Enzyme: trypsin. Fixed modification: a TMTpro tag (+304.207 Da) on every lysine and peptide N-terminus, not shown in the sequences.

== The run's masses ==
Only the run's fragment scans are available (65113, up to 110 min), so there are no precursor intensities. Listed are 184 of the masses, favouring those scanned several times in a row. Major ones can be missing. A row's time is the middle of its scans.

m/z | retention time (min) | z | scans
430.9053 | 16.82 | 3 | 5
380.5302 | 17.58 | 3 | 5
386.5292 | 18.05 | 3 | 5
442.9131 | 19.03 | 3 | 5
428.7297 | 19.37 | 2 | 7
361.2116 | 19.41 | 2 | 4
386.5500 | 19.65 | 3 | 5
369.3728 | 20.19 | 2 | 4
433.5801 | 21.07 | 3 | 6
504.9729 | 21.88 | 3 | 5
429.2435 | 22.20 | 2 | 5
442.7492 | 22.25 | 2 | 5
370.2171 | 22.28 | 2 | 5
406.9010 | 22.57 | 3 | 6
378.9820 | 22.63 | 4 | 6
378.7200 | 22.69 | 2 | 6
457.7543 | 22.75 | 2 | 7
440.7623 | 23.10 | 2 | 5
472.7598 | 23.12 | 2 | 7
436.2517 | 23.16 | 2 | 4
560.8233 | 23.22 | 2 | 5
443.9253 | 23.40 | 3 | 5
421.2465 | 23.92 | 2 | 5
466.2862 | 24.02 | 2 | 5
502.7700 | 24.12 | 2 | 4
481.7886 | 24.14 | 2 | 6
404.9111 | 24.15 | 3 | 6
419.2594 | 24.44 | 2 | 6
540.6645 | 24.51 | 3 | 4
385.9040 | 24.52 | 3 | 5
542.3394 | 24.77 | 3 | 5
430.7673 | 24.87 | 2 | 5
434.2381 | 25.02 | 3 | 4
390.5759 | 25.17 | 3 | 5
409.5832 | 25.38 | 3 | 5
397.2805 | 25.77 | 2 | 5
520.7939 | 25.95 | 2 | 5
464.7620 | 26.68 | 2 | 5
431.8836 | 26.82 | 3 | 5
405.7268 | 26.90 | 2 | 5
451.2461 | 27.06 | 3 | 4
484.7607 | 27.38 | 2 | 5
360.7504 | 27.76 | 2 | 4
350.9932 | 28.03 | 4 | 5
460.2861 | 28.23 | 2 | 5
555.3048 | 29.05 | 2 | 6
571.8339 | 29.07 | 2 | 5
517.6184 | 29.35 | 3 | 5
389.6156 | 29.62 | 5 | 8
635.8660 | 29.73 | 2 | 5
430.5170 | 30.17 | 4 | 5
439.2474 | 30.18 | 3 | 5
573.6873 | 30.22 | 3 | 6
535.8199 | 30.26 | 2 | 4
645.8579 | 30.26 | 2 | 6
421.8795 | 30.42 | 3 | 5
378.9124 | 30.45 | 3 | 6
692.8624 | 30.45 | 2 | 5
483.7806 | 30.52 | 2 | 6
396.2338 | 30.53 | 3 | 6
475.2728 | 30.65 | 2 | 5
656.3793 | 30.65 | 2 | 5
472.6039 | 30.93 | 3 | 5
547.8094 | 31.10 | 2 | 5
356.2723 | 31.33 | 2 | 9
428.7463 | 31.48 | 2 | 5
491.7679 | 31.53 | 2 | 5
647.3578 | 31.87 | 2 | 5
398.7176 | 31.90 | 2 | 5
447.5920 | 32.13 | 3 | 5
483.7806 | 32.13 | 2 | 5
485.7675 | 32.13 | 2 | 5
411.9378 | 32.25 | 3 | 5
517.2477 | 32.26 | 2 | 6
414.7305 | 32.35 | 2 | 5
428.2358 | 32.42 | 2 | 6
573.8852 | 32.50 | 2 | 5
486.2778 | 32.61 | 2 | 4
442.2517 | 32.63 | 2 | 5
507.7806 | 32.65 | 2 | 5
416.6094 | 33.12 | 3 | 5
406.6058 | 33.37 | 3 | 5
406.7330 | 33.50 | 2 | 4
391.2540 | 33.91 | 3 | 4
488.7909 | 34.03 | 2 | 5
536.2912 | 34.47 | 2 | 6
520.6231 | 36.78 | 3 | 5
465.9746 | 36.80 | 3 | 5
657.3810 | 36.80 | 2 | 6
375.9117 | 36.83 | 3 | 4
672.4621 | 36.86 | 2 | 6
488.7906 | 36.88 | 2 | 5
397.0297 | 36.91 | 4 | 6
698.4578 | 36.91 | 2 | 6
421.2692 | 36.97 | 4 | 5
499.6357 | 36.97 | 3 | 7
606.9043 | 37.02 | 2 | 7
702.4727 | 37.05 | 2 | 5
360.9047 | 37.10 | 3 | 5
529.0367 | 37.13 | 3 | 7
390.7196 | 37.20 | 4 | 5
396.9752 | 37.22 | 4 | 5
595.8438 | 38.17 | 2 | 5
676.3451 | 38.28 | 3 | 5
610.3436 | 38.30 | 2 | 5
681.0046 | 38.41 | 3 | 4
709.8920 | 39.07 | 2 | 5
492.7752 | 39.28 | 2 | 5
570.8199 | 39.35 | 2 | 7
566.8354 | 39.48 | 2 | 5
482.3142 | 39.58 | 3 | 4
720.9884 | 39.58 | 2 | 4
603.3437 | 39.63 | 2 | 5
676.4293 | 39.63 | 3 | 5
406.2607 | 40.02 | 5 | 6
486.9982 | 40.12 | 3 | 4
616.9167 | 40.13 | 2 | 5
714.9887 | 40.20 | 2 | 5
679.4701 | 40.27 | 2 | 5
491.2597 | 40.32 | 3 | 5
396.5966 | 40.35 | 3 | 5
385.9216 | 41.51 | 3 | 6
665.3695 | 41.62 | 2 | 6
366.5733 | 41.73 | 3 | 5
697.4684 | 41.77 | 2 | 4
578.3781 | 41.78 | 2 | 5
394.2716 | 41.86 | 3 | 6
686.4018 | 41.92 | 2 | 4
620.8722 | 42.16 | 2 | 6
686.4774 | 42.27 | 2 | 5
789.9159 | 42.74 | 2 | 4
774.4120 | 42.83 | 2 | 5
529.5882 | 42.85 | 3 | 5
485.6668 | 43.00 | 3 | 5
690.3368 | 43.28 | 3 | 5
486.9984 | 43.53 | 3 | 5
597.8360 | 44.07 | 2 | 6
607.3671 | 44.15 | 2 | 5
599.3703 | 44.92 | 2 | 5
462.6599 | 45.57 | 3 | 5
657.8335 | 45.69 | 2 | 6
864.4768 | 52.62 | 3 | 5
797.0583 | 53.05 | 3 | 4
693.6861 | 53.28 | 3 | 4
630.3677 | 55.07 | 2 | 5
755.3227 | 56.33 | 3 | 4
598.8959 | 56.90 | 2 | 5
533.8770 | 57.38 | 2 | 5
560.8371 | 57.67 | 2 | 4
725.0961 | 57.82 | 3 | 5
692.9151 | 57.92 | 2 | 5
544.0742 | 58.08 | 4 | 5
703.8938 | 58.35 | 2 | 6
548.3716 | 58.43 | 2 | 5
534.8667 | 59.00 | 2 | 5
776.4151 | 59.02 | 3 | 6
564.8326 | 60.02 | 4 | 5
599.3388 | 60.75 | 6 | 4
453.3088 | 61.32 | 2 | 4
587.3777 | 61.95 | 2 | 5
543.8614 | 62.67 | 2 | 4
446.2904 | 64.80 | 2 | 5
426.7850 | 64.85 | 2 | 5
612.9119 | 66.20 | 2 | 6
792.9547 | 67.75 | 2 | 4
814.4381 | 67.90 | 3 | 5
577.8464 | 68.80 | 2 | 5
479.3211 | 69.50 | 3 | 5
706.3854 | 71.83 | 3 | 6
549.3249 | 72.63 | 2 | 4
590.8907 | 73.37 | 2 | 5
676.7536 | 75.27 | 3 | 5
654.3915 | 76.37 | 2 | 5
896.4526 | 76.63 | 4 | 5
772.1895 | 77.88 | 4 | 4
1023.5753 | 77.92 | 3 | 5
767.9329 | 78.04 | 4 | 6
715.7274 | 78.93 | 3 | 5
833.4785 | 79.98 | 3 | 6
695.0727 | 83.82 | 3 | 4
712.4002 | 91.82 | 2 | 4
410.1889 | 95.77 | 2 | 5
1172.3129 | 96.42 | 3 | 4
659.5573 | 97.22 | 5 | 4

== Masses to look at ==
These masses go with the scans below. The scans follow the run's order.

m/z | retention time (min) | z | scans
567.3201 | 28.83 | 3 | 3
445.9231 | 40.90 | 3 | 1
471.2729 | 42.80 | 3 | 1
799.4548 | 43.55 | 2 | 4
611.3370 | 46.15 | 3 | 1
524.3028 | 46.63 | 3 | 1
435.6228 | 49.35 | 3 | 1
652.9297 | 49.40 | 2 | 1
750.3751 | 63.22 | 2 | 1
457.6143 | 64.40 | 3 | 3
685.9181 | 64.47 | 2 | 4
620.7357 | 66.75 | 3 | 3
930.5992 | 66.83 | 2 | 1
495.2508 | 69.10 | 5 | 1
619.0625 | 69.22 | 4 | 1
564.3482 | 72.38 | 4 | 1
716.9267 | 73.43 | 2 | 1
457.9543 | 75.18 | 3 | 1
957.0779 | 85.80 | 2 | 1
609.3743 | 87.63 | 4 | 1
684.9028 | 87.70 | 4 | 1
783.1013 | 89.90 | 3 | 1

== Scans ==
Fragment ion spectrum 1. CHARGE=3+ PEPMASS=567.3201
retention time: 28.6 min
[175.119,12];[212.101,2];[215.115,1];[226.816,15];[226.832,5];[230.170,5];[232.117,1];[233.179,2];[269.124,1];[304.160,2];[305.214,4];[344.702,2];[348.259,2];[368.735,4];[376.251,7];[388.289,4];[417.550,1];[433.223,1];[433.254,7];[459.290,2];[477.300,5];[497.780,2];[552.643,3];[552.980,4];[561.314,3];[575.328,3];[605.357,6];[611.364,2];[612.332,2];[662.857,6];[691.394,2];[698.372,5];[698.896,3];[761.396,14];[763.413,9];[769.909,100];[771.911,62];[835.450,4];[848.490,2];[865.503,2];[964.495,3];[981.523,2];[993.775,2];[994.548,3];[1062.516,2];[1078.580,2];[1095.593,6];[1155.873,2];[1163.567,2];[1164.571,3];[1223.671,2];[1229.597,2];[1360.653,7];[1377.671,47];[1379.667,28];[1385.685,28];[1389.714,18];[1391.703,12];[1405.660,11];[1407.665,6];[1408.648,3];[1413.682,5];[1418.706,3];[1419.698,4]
What each peak is:
* 175.119 = y1 +R
* 304.160 = y2 +E
* 368.735 = y3++ +K
* 865.503 = y4 +E
* 433.254 = y4++
* 994.548 = y5 +E
* 497.780 = y5++
* 1095.593 = y6 +T
* 1223.671 = y7 +Q
* 612.332 = y7++
* 662.857 = y8++ +T
* 376.251 = b1 +A
* 477.300 = b2 +T
* 605.357 = b3 +Q
* 835.450 = b5 +TE
* 964.495 = b6 +E
* 698.896 = b7++ +K
* 763.413 = b8++ +E
* 848.490 = y4-NH3
* 1078.580 = y6-NH3
* 459.290 = b2-H2O
* 348.259 = a1
* 561.314 = parent-H2O+++
* 305.214 = intact tag
Proposed sequence: ATQTEEKER
P(correct): 0.99

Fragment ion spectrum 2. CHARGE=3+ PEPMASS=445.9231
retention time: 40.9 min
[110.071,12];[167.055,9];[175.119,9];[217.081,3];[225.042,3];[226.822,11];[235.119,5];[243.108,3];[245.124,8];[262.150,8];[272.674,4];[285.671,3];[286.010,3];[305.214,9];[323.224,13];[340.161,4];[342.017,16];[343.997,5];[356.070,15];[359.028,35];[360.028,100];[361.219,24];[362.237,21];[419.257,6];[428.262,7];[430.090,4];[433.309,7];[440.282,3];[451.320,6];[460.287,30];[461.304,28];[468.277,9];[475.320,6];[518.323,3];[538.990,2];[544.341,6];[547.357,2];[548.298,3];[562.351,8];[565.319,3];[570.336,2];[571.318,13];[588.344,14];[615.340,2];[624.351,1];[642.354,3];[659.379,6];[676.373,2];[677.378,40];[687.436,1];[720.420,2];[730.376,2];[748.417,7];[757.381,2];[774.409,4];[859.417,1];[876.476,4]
What each peak is:
* 175.119 = y1 +R
* 262.150 = y2 +S
* 361.219 = y3 +V
* 460.287 = y4 +V
* 588.344 = y5 +Q
* 659.379 = y6 +A
* 774.409 = y7 +D
* 362.237 = b1 +G
* 461.304 = b2 +V
* 562.351 = b3 +T
* 677.378 = b4 +D
* 748.417 = b5 +A
* 876.476 = b6 +Q
* 245.124 = y2-NH3
* 570.336 = y5-H2O
* 571.318 = y5-NH3
* 285.671 = y5-H2O++
* 642.354 = y6-NH3
* 757.381 = y7-NH3
* 544.341 = b3-H2O
* 433.309 = a2
* 720.420 = a5
* 217.081 = int. TD
* 305.214 = intact tag
Proposed sequence: GVTDAQVVSR
P(correct): 0.99

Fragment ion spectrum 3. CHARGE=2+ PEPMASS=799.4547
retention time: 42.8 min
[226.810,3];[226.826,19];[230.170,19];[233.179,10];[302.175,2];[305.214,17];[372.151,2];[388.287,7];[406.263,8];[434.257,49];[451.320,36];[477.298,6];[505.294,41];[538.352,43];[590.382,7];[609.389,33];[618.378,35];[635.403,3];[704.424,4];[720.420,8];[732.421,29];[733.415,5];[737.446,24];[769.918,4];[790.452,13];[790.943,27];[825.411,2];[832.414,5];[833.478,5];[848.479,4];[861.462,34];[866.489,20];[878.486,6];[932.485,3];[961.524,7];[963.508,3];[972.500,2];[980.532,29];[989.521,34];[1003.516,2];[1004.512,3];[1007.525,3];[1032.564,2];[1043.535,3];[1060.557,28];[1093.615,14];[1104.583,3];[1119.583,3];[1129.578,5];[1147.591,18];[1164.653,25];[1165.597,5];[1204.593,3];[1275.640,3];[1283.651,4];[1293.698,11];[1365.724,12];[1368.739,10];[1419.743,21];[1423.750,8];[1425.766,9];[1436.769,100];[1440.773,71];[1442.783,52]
What each peak is:
* 451.320 = y1 +K
* 538.352 = y2 +S
* 609.389 = y3 +A
* 737.446 = y4 +Q
* 866.489 = y5 +E
* 980.532 = y6 +N
* 1093.615 = y7 +L
* 1164.653 = y8 +A
* 434.257 = b1 +E
* 505.294 = b2 +A
* 618.378 = b3 +L
* 732.421 = b4 +N
* 861.462 = b5 +E
* 989.521 = b6 +Q
* 1060.557 = b7 +A
* 1147.591 = b8 +S
* 720.420 = y4-NH3
* 848.479 = y5-H2O
* 963.508 = y6-NH3
* 972.500 = b6-NH3
* 1043.535 = b7-NH3
* 1129.578 = b8-H2O
* 406.263 = a1
* 477.298 = a2
* 590.382 = a3
* 704.424 = a4
* 961.524 = a6
* 1032.564 = a7
* 790.452 = parent-H2O++
* 790.943 = parent-NH3++
* 372.151 = int. NEQ
* 305.214 = intact tag
Proposed sequence: EALNEQASK
P(correct): 0.99

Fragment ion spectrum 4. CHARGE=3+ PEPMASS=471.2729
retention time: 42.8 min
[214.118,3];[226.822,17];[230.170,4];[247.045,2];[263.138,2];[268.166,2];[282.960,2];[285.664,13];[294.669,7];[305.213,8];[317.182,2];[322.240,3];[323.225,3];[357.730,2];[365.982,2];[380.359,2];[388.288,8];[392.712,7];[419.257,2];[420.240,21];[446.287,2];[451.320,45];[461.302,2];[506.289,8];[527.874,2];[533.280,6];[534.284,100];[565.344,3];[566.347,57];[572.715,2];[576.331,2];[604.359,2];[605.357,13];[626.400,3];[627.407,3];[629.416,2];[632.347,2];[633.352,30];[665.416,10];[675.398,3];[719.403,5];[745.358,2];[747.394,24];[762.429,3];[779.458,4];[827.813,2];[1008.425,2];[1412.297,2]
What each peak is:
* 451.320 = y1 +K
* 566.347 = y2 +D
* 665.416 = y3 +V
* 779.458 = y4 +N
* 420.240 = b1 +D
* 534.284 = b2 +N
* 633.352 = b3 +V
* 747.394 = b4 +N
* 762.429 = y4-NH3
* 506.289 = a2
* 605.357 = a3
* 719.403 = a4
* 214.118 = int. NV
* 305.213 = intact tag
Proposed sequence: DNVNVDK
P(correct): 0.99

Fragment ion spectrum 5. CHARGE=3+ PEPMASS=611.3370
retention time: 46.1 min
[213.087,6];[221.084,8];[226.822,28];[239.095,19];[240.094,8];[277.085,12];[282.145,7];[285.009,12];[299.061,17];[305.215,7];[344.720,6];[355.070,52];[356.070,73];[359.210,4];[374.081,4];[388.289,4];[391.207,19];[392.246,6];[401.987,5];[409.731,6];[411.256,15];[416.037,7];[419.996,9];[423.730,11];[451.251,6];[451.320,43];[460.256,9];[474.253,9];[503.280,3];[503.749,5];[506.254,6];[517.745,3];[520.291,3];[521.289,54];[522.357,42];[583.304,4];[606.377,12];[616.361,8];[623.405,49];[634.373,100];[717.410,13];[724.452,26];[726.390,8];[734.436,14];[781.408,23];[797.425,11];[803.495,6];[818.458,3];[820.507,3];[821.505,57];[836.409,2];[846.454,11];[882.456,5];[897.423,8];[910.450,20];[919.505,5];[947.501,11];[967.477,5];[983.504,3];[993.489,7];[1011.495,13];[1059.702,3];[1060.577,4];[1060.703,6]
What each peak is:
* 451.320 = y1 +K
* 522.357 = y2 +A
* 623.405 = y3 +T
* 724.452 = y4 +T
* 821.505 = y5 +P
* 411.256 = y5++
* 392.246 = b1 +S
* 521.289 = b2 +E
* 634.373 = b3 +I
* 781.408 = b4 +M(ox)
* 910.450 = b5 +E
* 1011.495 = b6 +T
* 803.495 = y5-H2O
* 503.280 = b2-H2O
* 616.361 = b3-H2O
* 717.410 = b4-CH4SO
* 846.454 = b5-CH4SO
* 947.501 = b6-CH4SO
* 993.489 = b6-H2O
* 606.377 = a3
* 882.456 = a5
* 983.504 = a6
* 277.085 = int. M(ox)E
* 305.215 = intact tag
Proposed sequence: SEIM(ox)ETPTTAK
P(correct): 0.99

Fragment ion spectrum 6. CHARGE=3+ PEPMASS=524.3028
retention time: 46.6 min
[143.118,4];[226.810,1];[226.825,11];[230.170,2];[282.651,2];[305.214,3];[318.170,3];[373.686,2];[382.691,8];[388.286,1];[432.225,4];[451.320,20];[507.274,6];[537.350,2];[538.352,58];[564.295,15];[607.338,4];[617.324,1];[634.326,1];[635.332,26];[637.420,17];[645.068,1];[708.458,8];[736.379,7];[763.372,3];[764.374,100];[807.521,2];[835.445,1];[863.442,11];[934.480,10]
What each peak is:
* 451.320 = y1 +K
* 538.352 = y2 +S
* 637.420 = y3 +V
* 708.458 = y4 +A
* 807.521 = y5 +V
* 507.274 = b2 +SD
* 564.295 = b3 +G
* 635.332 = b4 +A
* 764.374 = b5 +E
* 863.442 = b6 +V
* 934.480 = b7 +A
* 617.324 = b4-H2O
* 607.338 = a4
* 736.379 = a5
* 835.445 = a6
* 305.214 = intact tag
Proposed sequence: SDGAEVAVSK
P(correct): 0.99

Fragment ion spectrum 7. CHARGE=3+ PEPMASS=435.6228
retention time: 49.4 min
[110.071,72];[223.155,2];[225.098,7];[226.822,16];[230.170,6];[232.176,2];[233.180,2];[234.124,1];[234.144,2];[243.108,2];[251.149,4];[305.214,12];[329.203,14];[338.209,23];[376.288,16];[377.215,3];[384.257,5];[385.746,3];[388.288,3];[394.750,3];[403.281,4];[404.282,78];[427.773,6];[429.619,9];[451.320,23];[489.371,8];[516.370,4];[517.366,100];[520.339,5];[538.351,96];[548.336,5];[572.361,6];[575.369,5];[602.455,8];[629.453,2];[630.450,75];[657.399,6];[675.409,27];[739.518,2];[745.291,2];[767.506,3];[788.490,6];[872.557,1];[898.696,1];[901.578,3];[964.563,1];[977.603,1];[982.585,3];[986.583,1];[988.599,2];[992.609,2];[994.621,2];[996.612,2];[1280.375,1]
What each peak is: nothing assigned
Proposed sequence: no confident match

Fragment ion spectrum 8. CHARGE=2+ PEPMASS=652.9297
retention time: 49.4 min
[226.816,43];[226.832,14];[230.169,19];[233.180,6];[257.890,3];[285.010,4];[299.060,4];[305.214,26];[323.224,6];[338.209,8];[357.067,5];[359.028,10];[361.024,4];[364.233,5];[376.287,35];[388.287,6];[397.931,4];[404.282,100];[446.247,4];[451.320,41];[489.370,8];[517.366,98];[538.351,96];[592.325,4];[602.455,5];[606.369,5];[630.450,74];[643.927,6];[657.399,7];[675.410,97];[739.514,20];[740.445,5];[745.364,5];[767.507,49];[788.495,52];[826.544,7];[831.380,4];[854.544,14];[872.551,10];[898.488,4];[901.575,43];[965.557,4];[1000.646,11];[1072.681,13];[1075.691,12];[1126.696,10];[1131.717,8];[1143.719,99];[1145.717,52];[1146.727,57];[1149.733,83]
What each peak is: nothing assigned
Proposed sequence: no reliable match

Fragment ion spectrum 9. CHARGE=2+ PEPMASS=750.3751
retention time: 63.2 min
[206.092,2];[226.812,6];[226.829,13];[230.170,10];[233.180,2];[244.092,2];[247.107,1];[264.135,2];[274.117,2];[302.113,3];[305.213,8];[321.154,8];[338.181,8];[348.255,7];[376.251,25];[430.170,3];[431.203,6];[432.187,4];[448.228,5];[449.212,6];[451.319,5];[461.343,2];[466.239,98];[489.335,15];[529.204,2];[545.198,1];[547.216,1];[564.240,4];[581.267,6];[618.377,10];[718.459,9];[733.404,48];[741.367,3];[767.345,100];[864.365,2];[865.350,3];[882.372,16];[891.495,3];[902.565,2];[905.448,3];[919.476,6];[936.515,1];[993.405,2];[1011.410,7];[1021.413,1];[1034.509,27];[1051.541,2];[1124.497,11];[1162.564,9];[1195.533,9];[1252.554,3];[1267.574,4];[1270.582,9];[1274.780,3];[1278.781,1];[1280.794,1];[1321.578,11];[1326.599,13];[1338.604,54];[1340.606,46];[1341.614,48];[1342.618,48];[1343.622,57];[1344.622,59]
What each peak is:
* 338.181 = y2 +YR
* 466.239 = y3 +Q
* 581.267 = y4 +D
* 767.345 = y5 +W
* 882.372 = y6 +D
* 1011.410 = y7 +E
* 1124.497 = y8 +I
* 376.251 = b1 +A
* 489.335 = b2 +I
* 618.377 = b3 +E
* 733.404 = b4 +D
* 919.476 = b5 +W
* 1034.509 = b6 +D
* 1162.564 = b7 +Q
* 321.154 = y2-NH3
* 448.228 = y3-H2O
* 449.212 = y3-NH3
* 564.240 = y4-NH3
* 864.365 = y6-H2O
* 865.350 = y6-NH3
* 993.405 = y7-H2O
* 348.255 = a1
* 461.343 = a2
* 741.367 = parent-H2O++
* 244.092 = int. DQ
* 274.117 = int. DW-CO
* 302.113 = int. DW
* 430.170 = int. WDQ
* 545.198 = int. DWDQ
* 305.213 = intact tag
Proposed sequence: AIEDWDQYR
P(correct): 0.99

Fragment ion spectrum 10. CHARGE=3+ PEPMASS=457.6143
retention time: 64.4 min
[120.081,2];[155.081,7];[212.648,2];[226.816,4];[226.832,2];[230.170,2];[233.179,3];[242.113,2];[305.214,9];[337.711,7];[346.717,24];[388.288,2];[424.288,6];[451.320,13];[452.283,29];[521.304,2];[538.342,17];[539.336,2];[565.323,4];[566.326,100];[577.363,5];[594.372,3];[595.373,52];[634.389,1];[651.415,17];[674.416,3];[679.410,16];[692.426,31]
What each peak is:
* 451.320 = y1 +K
* 595.373 = y3 +GS
* 692.426 = y4 +P
* 346.717 = y4++
* 452.283 = b1 +F
* 566.326 = b2 +N
* 679.410 = b3 +I
* 577.363 = y3-H2O
* 674.416 = y4-H2O
* 337.711 = y4-H2O++
* 424.288 = a1
* 651.415 = a3
* 155.081 = int. PG
* 242.113 = int. PGS
* 120.081 = immonium F
* 305.214 = intact tag
Proposed sequence: FNIPGSK
P(correct): 0.99

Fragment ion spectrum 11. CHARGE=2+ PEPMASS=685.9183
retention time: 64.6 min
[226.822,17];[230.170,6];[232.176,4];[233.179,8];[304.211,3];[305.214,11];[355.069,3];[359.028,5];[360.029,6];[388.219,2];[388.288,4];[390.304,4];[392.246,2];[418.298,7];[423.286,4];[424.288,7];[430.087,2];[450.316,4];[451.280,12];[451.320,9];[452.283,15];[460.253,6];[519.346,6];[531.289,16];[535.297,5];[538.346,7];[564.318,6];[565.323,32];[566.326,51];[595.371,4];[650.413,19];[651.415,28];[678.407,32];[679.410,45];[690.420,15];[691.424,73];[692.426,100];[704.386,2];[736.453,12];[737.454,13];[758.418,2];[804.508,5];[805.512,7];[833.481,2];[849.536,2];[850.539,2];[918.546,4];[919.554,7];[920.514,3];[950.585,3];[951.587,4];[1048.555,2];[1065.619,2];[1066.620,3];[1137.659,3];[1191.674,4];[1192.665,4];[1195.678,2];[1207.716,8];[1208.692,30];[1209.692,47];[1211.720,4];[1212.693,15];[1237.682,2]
Same neutral mass as scan 10, in a different charge state and at about the same time. The peaks in common include scan 10's b1, b2, b3, y1, y3 and y4.
What each peak is:
* 451.320 = y1 +K
* 595.371 = y3 +GS
* 692.426 = y4 +P
* 805.512 = y5 +I
* 919.554 = y6 +N
* 452.283 = b1 +F
* 566.326 = b2 +N
* 679.410 = b3 +I
* 833.481 = b5 +PG
* 920.514 = b6 +S
* 424.288 = a1
* 651.415 = a3
* 305.214 = intact tag
Proposed sequence: FNIPGSK
P(correct): 0.99

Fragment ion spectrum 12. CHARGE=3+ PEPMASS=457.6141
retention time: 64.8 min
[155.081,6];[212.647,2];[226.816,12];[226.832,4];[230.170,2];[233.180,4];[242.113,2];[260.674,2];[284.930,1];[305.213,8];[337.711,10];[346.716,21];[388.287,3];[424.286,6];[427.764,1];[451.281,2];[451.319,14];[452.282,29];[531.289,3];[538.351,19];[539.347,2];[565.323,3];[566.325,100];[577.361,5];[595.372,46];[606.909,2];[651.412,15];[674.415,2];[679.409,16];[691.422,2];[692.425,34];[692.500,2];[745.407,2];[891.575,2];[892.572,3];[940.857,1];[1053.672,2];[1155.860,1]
Same precursor as scan 10 and at about the same time. Shared peaks include scan 10's b1, b2, b3, y1, y3, y4 and y4++.
What each peak is:
* 451.319 = y1 +K
* 538.351 = y2 +S
* 595.372 = y3 +G
* 692.425 = y4 +P
* 346.716 = y4++
* 452.282 = b1 +F
* 566.325 = b2 +N
* 679.409 = b3 +I
* 260.674 = y2-H2O++
* 577.361 = y3-H2O
* 674.415 = y4-H2O
* 337.711 = y4-H2O++
* 424.286 = a1
* 651.412 = a3
* 155.081 = int. PG
* 242.113 = int. PGS
* 305.213 = intact tag
Proposed sequence: FNIPGSK
P(correct): 0.99

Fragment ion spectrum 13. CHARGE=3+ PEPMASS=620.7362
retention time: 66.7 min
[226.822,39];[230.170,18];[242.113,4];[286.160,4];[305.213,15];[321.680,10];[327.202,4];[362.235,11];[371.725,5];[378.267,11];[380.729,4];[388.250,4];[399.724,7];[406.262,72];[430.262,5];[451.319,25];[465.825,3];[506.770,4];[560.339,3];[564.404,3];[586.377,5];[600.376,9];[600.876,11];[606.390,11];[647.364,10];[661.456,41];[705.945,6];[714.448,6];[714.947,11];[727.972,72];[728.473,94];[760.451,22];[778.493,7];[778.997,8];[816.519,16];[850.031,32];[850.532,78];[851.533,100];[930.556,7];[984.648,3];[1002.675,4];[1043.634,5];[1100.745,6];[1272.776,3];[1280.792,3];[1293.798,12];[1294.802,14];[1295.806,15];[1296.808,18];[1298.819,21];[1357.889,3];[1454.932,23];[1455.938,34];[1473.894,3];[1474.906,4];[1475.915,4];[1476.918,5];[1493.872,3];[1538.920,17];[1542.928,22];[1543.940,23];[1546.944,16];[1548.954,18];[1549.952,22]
What each peak is:
* 451.319 = y1 +K
* 564.404 = y2 +I
* 661.456 = y3 +P
* 465.825 = y5++ +IR
* 1100.745 = y7 +VA
* 1357.889 = y10 +GSI
* 1454.932 = y11 +P
* 727.972 = y11++
* 406.262 = b1 +T
* 560.339 = b3 +PG
* 647.364 = b4 +S
* 760.451 = b5 +I
* 930.556 = b7 +VA
* 1043.634 = b8 +I
* 600.376 = b9++ +R
* 1296.808 = b10 +P
* 984.648 = y6-NH3
* 378.267 = a1
* 242.113 = int. PGS
* 305.213 = intact tag
* 600.876 = b9++ 13C
* 728.473 = y11++ 13C
* 1455.938 = y11 13C
Proposed sequence: TPGSIVAIRPIK
P(correct): 0.99

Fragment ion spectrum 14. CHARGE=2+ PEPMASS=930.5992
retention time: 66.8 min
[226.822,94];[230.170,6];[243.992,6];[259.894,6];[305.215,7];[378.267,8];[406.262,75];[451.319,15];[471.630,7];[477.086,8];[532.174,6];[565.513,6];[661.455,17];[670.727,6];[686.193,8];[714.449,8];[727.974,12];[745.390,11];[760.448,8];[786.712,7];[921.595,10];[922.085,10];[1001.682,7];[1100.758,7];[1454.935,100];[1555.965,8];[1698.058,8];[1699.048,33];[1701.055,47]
The same neutral mass as scan 13, in a different charge state and at about the same time. Recurring here: scan 13's b1, b5, y1, y3, y7, y11 and y11++.
What each peak is:
* 451.319 = y1 +K
* 661.455 = y3 +PI
* 1001.682 = y6 +AIR
* 1100.758 = y7 +V
* 1454.935 = y11
* 727.974 = y11++
* 406.262 = b1 +T
* 760.448 = b5
* 378.267 = a1
* 921.595 = parent-H2O++
* 922.085 = parent-NH3++
* 305.215 = intact tag
Proposed sequence: TPGSIVAIRPIK
P(correct): 0.90

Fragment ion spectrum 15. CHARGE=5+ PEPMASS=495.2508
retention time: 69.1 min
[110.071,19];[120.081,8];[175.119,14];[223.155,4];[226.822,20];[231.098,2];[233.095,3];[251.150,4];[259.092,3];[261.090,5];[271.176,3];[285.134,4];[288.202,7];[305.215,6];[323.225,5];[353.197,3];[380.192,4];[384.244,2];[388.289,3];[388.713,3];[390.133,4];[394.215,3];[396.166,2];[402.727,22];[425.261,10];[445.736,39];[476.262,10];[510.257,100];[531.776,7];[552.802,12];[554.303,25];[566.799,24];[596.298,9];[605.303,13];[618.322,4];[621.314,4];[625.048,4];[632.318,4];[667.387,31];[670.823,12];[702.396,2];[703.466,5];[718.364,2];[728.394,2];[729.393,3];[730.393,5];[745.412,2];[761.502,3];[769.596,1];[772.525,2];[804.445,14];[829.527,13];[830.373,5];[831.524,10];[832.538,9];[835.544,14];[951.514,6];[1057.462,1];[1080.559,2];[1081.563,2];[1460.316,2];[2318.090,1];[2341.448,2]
What each peak is:
* 175.119 = y1 +R
* 288.202 = y2 +L
* 425.261 = y3 +H
* 554.303 = y4 +E
* 667.387 = y5 +I
* 804.445 = y6 +H
* 402.727 = y6++
* 951.514 = y7 +F
* 476.262 = y7++
* 1080.559 = y8 +E
* 605.303 = y9++ +E
* 670.823 = y10++ +M
* 353.197 = b3++ +EDR
* 388.713 = b4++ +A
* 445.736 = b5++ +N
* 510.257 = b6++ +E
* 566.799 = b7++ +L
* 632.318 = b8++ +M
* 271.176 = y2-NH3
* 394.215 = y6-NH3++
* 531.776 = y8-H2O++
* 596.298 = y9-H2O++
* 718.364 = y11-H2O++
* 223.155 = int. HI-CO
* 231.098 = int. EE-CO
* 233.095 = int. ME-CO
* 251.150 = int. HI
* 259.092 = int. EE
* 261.090 = int. ME
* 285.134 = int. FH
* 380.192 = int. HIE
* 390.133 = int. MEE
* 110.071 = immonium H
* 120.081 = immonium F
* 305.215 = intact tag
* 1081.563 = y8 13C
Proposed sequence: EDRANELMEEFHIEHLR
P(correct): 0.99

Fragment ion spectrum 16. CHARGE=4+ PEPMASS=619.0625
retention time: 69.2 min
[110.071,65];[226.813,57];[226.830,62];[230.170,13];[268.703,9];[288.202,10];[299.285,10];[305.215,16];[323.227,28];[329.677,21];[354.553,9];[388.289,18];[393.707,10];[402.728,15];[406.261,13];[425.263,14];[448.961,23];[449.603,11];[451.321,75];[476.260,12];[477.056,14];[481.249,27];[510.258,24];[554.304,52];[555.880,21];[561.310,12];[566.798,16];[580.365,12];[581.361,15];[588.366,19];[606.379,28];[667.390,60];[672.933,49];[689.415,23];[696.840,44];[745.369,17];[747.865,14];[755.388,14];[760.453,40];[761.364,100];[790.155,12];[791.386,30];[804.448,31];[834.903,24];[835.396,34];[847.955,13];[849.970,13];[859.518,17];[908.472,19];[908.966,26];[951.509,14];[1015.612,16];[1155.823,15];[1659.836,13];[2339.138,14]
What each peak is:
* 288.202 = y2 +LR
* 425.263 = y3 +H
* 554.304 = y4 +E
* 667.390 = y5 +I
* 804.448 = y6 +H
* 402.728 = y6++
* 951.509 = y7 +F
* 476.260 = y7++
* 510.258 = b6++
* 566.798 = b7++ +L
* 696.840 = b9++ +ME
* 761.364 = b10++ +E
* 834.903 = b11++ +F
* 406.261 = a1
* 110.071 = immonium H
* 305.215 = intact tag
Proposed sequence: EDRANELMEEFHIEHLR at M+1
P(correct): 0.99

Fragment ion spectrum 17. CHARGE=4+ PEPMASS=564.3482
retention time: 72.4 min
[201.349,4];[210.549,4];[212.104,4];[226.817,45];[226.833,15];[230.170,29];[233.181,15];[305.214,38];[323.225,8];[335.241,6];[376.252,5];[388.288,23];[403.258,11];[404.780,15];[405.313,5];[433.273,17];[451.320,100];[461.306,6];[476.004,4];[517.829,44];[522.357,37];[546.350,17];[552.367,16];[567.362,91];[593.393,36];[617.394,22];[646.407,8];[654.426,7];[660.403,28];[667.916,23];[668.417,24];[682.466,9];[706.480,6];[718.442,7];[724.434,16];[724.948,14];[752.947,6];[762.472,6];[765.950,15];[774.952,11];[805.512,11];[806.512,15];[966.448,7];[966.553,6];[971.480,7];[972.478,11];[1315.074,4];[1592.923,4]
What each peak is:
* 451.320 = y1 +K
* 522.357 = y2 +A
* 593.393 = y3 +A
* 706.480 = y4 +L
* 376.252 = b1 +A
* 404.780 = b2++ +K
* 517.829 = b4++ +PE
* 567.362 = b5++ +V
* 660.403 = b6++ +W
* 724.434 = b7++ +Q
* 774.952 = b8++ +T
* 765.950 = b8-H2O++
* 305.214 = intact tag
Proposed sequence: AKPEVWQTLAAK
P(correct): 0.99

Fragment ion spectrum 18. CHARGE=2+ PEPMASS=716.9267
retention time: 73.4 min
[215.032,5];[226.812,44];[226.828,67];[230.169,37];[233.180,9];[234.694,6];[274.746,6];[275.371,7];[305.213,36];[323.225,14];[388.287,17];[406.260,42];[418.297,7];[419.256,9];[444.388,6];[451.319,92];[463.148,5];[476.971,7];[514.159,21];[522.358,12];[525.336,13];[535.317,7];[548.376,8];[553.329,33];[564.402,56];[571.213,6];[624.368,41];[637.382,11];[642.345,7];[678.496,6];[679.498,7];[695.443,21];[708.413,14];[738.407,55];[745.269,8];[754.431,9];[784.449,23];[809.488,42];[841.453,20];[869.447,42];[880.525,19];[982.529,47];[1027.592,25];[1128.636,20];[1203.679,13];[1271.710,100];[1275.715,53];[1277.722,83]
What each peak is:
* 451.319 = y1 +K
* 564.402 = y2 +L
* 695.443 = y3 +M
* 809.488 = y4 +N
* 880.525 = y5 +A
* 1027.592 = y6 +F
* 406.260 = b1 +T
* 553.329 = b2 +F
* 624.368 = b3 +A
* 738.407 = b4 +N
* 869.447 = b5 +M
* 982.529 = b6 +L
* 535.317 = b2-H2O
* 525.336 = a2
* 841.453 = a5
* 708.413 = parent-NH3++
* 305.213 = intact tag
Proposed sequence: TFANMLK
P(correct): 0.99

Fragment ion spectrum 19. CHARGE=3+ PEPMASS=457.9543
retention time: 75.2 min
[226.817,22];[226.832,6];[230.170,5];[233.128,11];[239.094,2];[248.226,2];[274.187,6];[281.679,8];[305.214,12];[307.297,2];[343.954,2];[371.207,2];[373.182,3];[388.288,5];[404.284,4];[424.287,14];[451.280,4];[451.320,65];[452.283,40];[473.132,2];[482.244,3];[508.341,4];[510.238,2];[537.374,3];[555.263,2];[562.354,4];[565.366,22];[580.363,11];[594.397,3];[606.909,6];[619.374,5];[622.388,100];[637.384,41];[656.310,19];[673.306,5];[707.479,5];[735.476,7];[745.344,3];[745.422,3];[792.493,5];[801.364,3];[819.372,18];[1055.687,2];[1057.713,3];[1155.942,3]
What each peak is:
* 451.320 = y1 +K
* 580.363 = y2 +E
* 637.384 = y3 +G
* 452.283 = b1 +F
* 565.366 = b2 +L
* 622.388 = b3 +G
* 735.476 = b4 +I
* 792.493 = b5 +G
* 562.354 = y2-H2O
* 281.679 = y2-H2O++
* 619.374 = y3-H2O
* 424.287 = a1
* 537.374 = a2
* 594.397 = a3
* 707.479 = a4
* 305.214 = intact tag
Proposed sequence: FLGIGEK
P(correct): 0.98

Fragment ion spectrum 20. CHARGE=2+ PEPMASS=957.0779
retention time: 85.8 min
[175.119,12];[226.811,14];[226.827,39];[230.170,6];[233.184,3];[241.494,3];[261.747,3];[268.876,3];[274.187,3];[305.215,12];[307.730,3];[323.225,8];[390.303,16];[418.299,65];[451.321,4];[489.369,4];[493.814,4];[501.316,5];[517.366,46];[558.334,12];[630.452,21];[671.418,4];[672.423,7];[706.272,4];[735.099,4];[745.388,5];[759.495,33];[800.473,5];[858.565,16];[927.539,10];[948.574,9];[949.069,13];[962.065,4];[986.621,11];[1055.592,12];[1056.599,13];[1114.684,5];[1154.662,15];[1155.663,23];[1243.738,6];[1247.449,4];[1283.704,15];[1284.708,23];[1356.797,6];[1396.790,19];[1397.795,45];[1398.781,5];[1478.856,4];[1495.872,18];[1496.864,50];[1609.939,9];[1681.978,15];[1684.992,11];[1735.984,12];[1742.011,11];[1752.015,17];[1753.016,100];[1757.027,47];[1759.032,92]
What each peak is:
* 175.119 = y1 +R
* 274.187 = y2 +V
* 501.316 = y5 +GGI
* 558.334 = y6 +G
* 671.418 = y7 +L
* 927.539 = y9 +QQ
* 1055.592 = y10 +Q
* 1154.662 = y11 +V
* 1283.704 = y12 +E
* 1396.790 = y13 +L
* 1495.872 = y14 +V
* 418.299 = b1 +L
* 517.366 = b2 +V
* 630.452 = b3 +L
* 759.495 = b4 +E
* 858.565 = b5 +V
* 986.621 = b6 +Q
* 1114.684 = b7 +Q
* 390.303 = a1
* 489.369 = a2
* 948.574 = parent-NH3++
* 305.215 = intact tag
* 949.069 = parent-NH3++ 13C
* 1056.599 = y10 13C
Proposed sequence: LVLEVQQQLGGGIVR
P(correct): 0.99

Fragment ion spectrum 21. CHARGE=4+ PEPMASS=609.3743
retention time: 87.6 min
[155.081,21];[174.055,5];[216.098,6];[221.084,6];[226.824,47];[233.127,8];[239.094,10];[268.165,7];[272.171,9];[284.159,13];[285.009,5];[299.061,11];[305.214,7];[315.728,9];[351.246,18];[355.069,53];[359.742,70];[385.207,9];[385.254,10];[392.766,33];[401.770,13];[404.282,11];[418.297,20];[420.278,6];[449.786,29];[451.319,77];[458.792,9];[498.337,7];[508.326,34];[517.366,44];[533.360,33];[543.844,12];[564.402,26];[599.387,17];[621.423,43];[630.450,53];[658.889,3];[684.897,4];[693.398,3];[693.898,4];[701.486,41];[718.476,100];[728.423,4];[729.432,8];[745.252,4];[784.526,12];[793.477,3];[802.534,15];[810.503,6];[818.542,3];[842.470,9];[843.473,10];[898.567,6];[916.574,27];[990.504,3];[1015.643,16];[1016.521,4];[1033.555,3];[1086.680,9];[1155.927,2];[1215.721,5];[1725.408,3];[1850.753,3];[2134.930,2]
What each peak is:
* 451.319 = y1 +K
* 564.402 = y2 +I
* 621.423 = y3 +G
* 718.476 = y4 +P
* 359.742 = y4++
* 418.297 = b1 +I
* 517.366 = b2 +V
* 630.450 = b3 +L
* 701.486 = b4 +A
* 802.534 = b5 +T
* 916.574 = b6 +N
* 1015.643 = b7 +V
* 1086.680 = b8 +A
* 1215.721 = b9 +E
* 784.526 = b5-H2O
* 898.567 = b6-H2O
* 155.081 = int. PG
* 216.098 = int. TN
* 268.165 = int. PGI
* 305.214 = intact tag
Proposed sequence: IVLATNVAETSLTVPGIK
P(correct): 0.99

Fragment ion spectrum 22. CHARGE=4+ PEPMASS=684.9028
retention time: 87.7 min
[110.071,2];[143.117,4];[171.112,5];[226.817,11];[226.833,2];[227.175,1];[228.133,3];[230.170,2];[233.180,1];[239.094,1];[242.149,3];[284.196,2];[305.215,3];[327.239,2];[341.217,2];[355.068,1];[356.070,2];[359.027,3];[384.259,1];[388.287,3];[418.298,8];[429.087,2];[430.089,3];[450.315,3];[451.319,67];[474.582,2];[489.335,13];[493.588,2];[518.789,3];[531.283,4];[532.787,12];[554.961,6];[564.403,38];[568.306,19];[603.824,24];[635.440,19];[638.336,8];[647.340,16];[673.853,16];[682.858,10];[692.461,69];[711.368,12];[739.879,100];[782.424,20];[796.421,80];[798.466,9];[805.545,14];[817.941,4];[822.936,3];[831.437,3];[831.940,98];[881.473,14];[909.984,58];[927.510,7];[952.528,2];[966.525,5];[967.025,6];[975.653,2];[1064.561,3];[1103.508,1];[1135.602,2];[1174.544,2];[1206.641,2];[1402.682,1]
What each peak is:
* 451.319 = y1 +K
* 564.403 = y2 +L
* 635.440 = y3 +A
* 692.461 = y4 +G
* 805.545 = y5 +L
* 975.653 = y7 +GI
* 418.298 = b1 +I
* 489.335 = b2 +A
* 798.466 = b5 +PPD
* 927.510 = b6 +E
* 1064.561 = b7 +H
* 532.787 = b7++
* 1135.602 = b8 +A
* 568.306 = b8++
* 1206.641 = b9 +A
* 603.824 = b9++
* 647.340 = b10++ +S
* 682.858 = b11++ +A
* 711.368 = b12++ +G
* 739.879 = b13++ +G
* 796.421 = b14++ +L
* 831.940 = b15++ +A
* 881.473 = b16++ +V
* 909.984 = b17++ +G
* 966.525 = b18++ +I
* 638.336 = b10-H2O++
* 673.853 = b11-H2O++
* 822.936 = b15-H2O++
* 143.117 = int. GL-CO
* 171.112 = int. GL
* 227.175 = int. IL
* 228.133 = int. GGL
* 242.149 = int. GLA
* 284.196 = int. LAV
* 341.217 = int. GLAV
* 110.071 = immonium H
* 305.215 = intact tag
* 967.025 = b18++ 13C
Proposed sequence: IAPPDEHAASAGGLAVGILGALK
P(correct): 0.99

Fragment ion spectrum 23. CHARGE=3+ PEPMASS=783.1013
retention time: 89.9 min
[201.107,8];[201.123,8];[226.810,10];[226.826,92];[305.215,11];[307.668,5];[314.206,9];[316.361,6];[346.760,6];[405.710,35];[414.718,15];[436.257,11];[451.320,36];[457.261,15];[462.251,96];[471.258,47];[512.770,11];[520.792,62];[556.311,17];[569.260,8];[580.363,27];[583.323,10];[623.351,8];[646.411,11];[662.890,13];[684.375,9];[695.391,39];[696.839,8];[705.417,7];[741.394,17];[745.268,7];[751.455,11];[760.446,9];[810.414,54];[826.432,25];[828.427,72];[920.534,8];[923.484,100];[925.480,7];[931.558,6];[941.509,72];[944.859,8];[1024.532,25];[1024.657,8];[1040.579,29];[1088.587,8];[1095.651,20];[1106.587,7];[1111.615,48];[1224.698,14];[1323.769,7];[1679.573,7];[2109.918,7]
What each peak is:
* 451.320 = y1 +K
* 580.363 = y2 +E
* 695.391 = y3 +D
* 826.432 = y4 +M
* 923.484 = y5 +P
* 462.251 = y5++
* 1024.532 = y6 +T
* 512.770 = y6++
* 760.446 = y11++
* 436.257 = b1 +M
* 583.323 = b2 +F
* 684.375 = b3 +T
* 741.394 = b4 +G
* 828.427 = b5 +S
* 941.509 = b6 +I
* 1040.579 = b7 +V
* 1111.615 = b8 +A
* 1224.698 = b9 +I
* 1323.769 = b10 +V
* 810.414 = b5-H2O
* 201.123 = int. SI
* 314.206 = int. IVT
* 305.215 = intact tag
Proposed sequence: MFTGSIVAIVTPMDEK
P(correct): 0.50
Not ruled out: MFTGSIVALVTPMDEK, probability 0.50

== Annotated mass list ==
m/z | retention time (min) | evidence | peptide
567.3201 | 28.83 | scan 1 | ATQTEEKER
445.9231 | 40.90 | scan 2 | GVTDAQVVSR
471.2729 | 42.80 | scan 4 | DNVNVDK
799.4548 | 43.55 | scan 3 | EALNEQASK
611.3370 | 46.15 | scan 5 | SEIM(ox)ETPTTAK
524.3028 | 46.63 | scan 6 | SDGAEVAVSK
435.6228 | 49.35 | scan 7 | not assigned
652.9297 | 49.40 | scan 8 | not assigned
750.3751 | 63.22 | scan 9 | AIEDWDQYR
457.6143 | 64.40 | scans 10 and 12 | FNIPGSK
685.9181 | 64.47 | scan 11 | FNIPGSK
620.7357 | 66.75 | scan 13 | TPGSIVAIRPIK
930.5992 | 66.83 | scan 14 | TPGSIVAIRPIK
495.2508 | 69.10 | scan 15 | EDRANELMEEFHIEHLR
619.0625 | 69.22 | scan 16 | EDRANELMEEFHIEHLR at M+1
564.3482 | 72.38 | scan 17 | AKPEVWQTLAAK
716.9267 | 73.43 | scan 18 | TFANMLK
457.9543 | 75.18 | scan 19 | FLGIGEK
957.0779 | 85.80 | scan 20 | LVLEVQQQLGGGIVR
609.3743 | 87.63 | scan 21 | IVLATNVAETSLTVPGIK
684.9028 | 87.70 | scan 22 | IAPPDEHAASAGGLAVGILGALK
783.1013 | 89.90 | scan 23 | MFTGSIVAIVTPMDEK (I or L uncertain)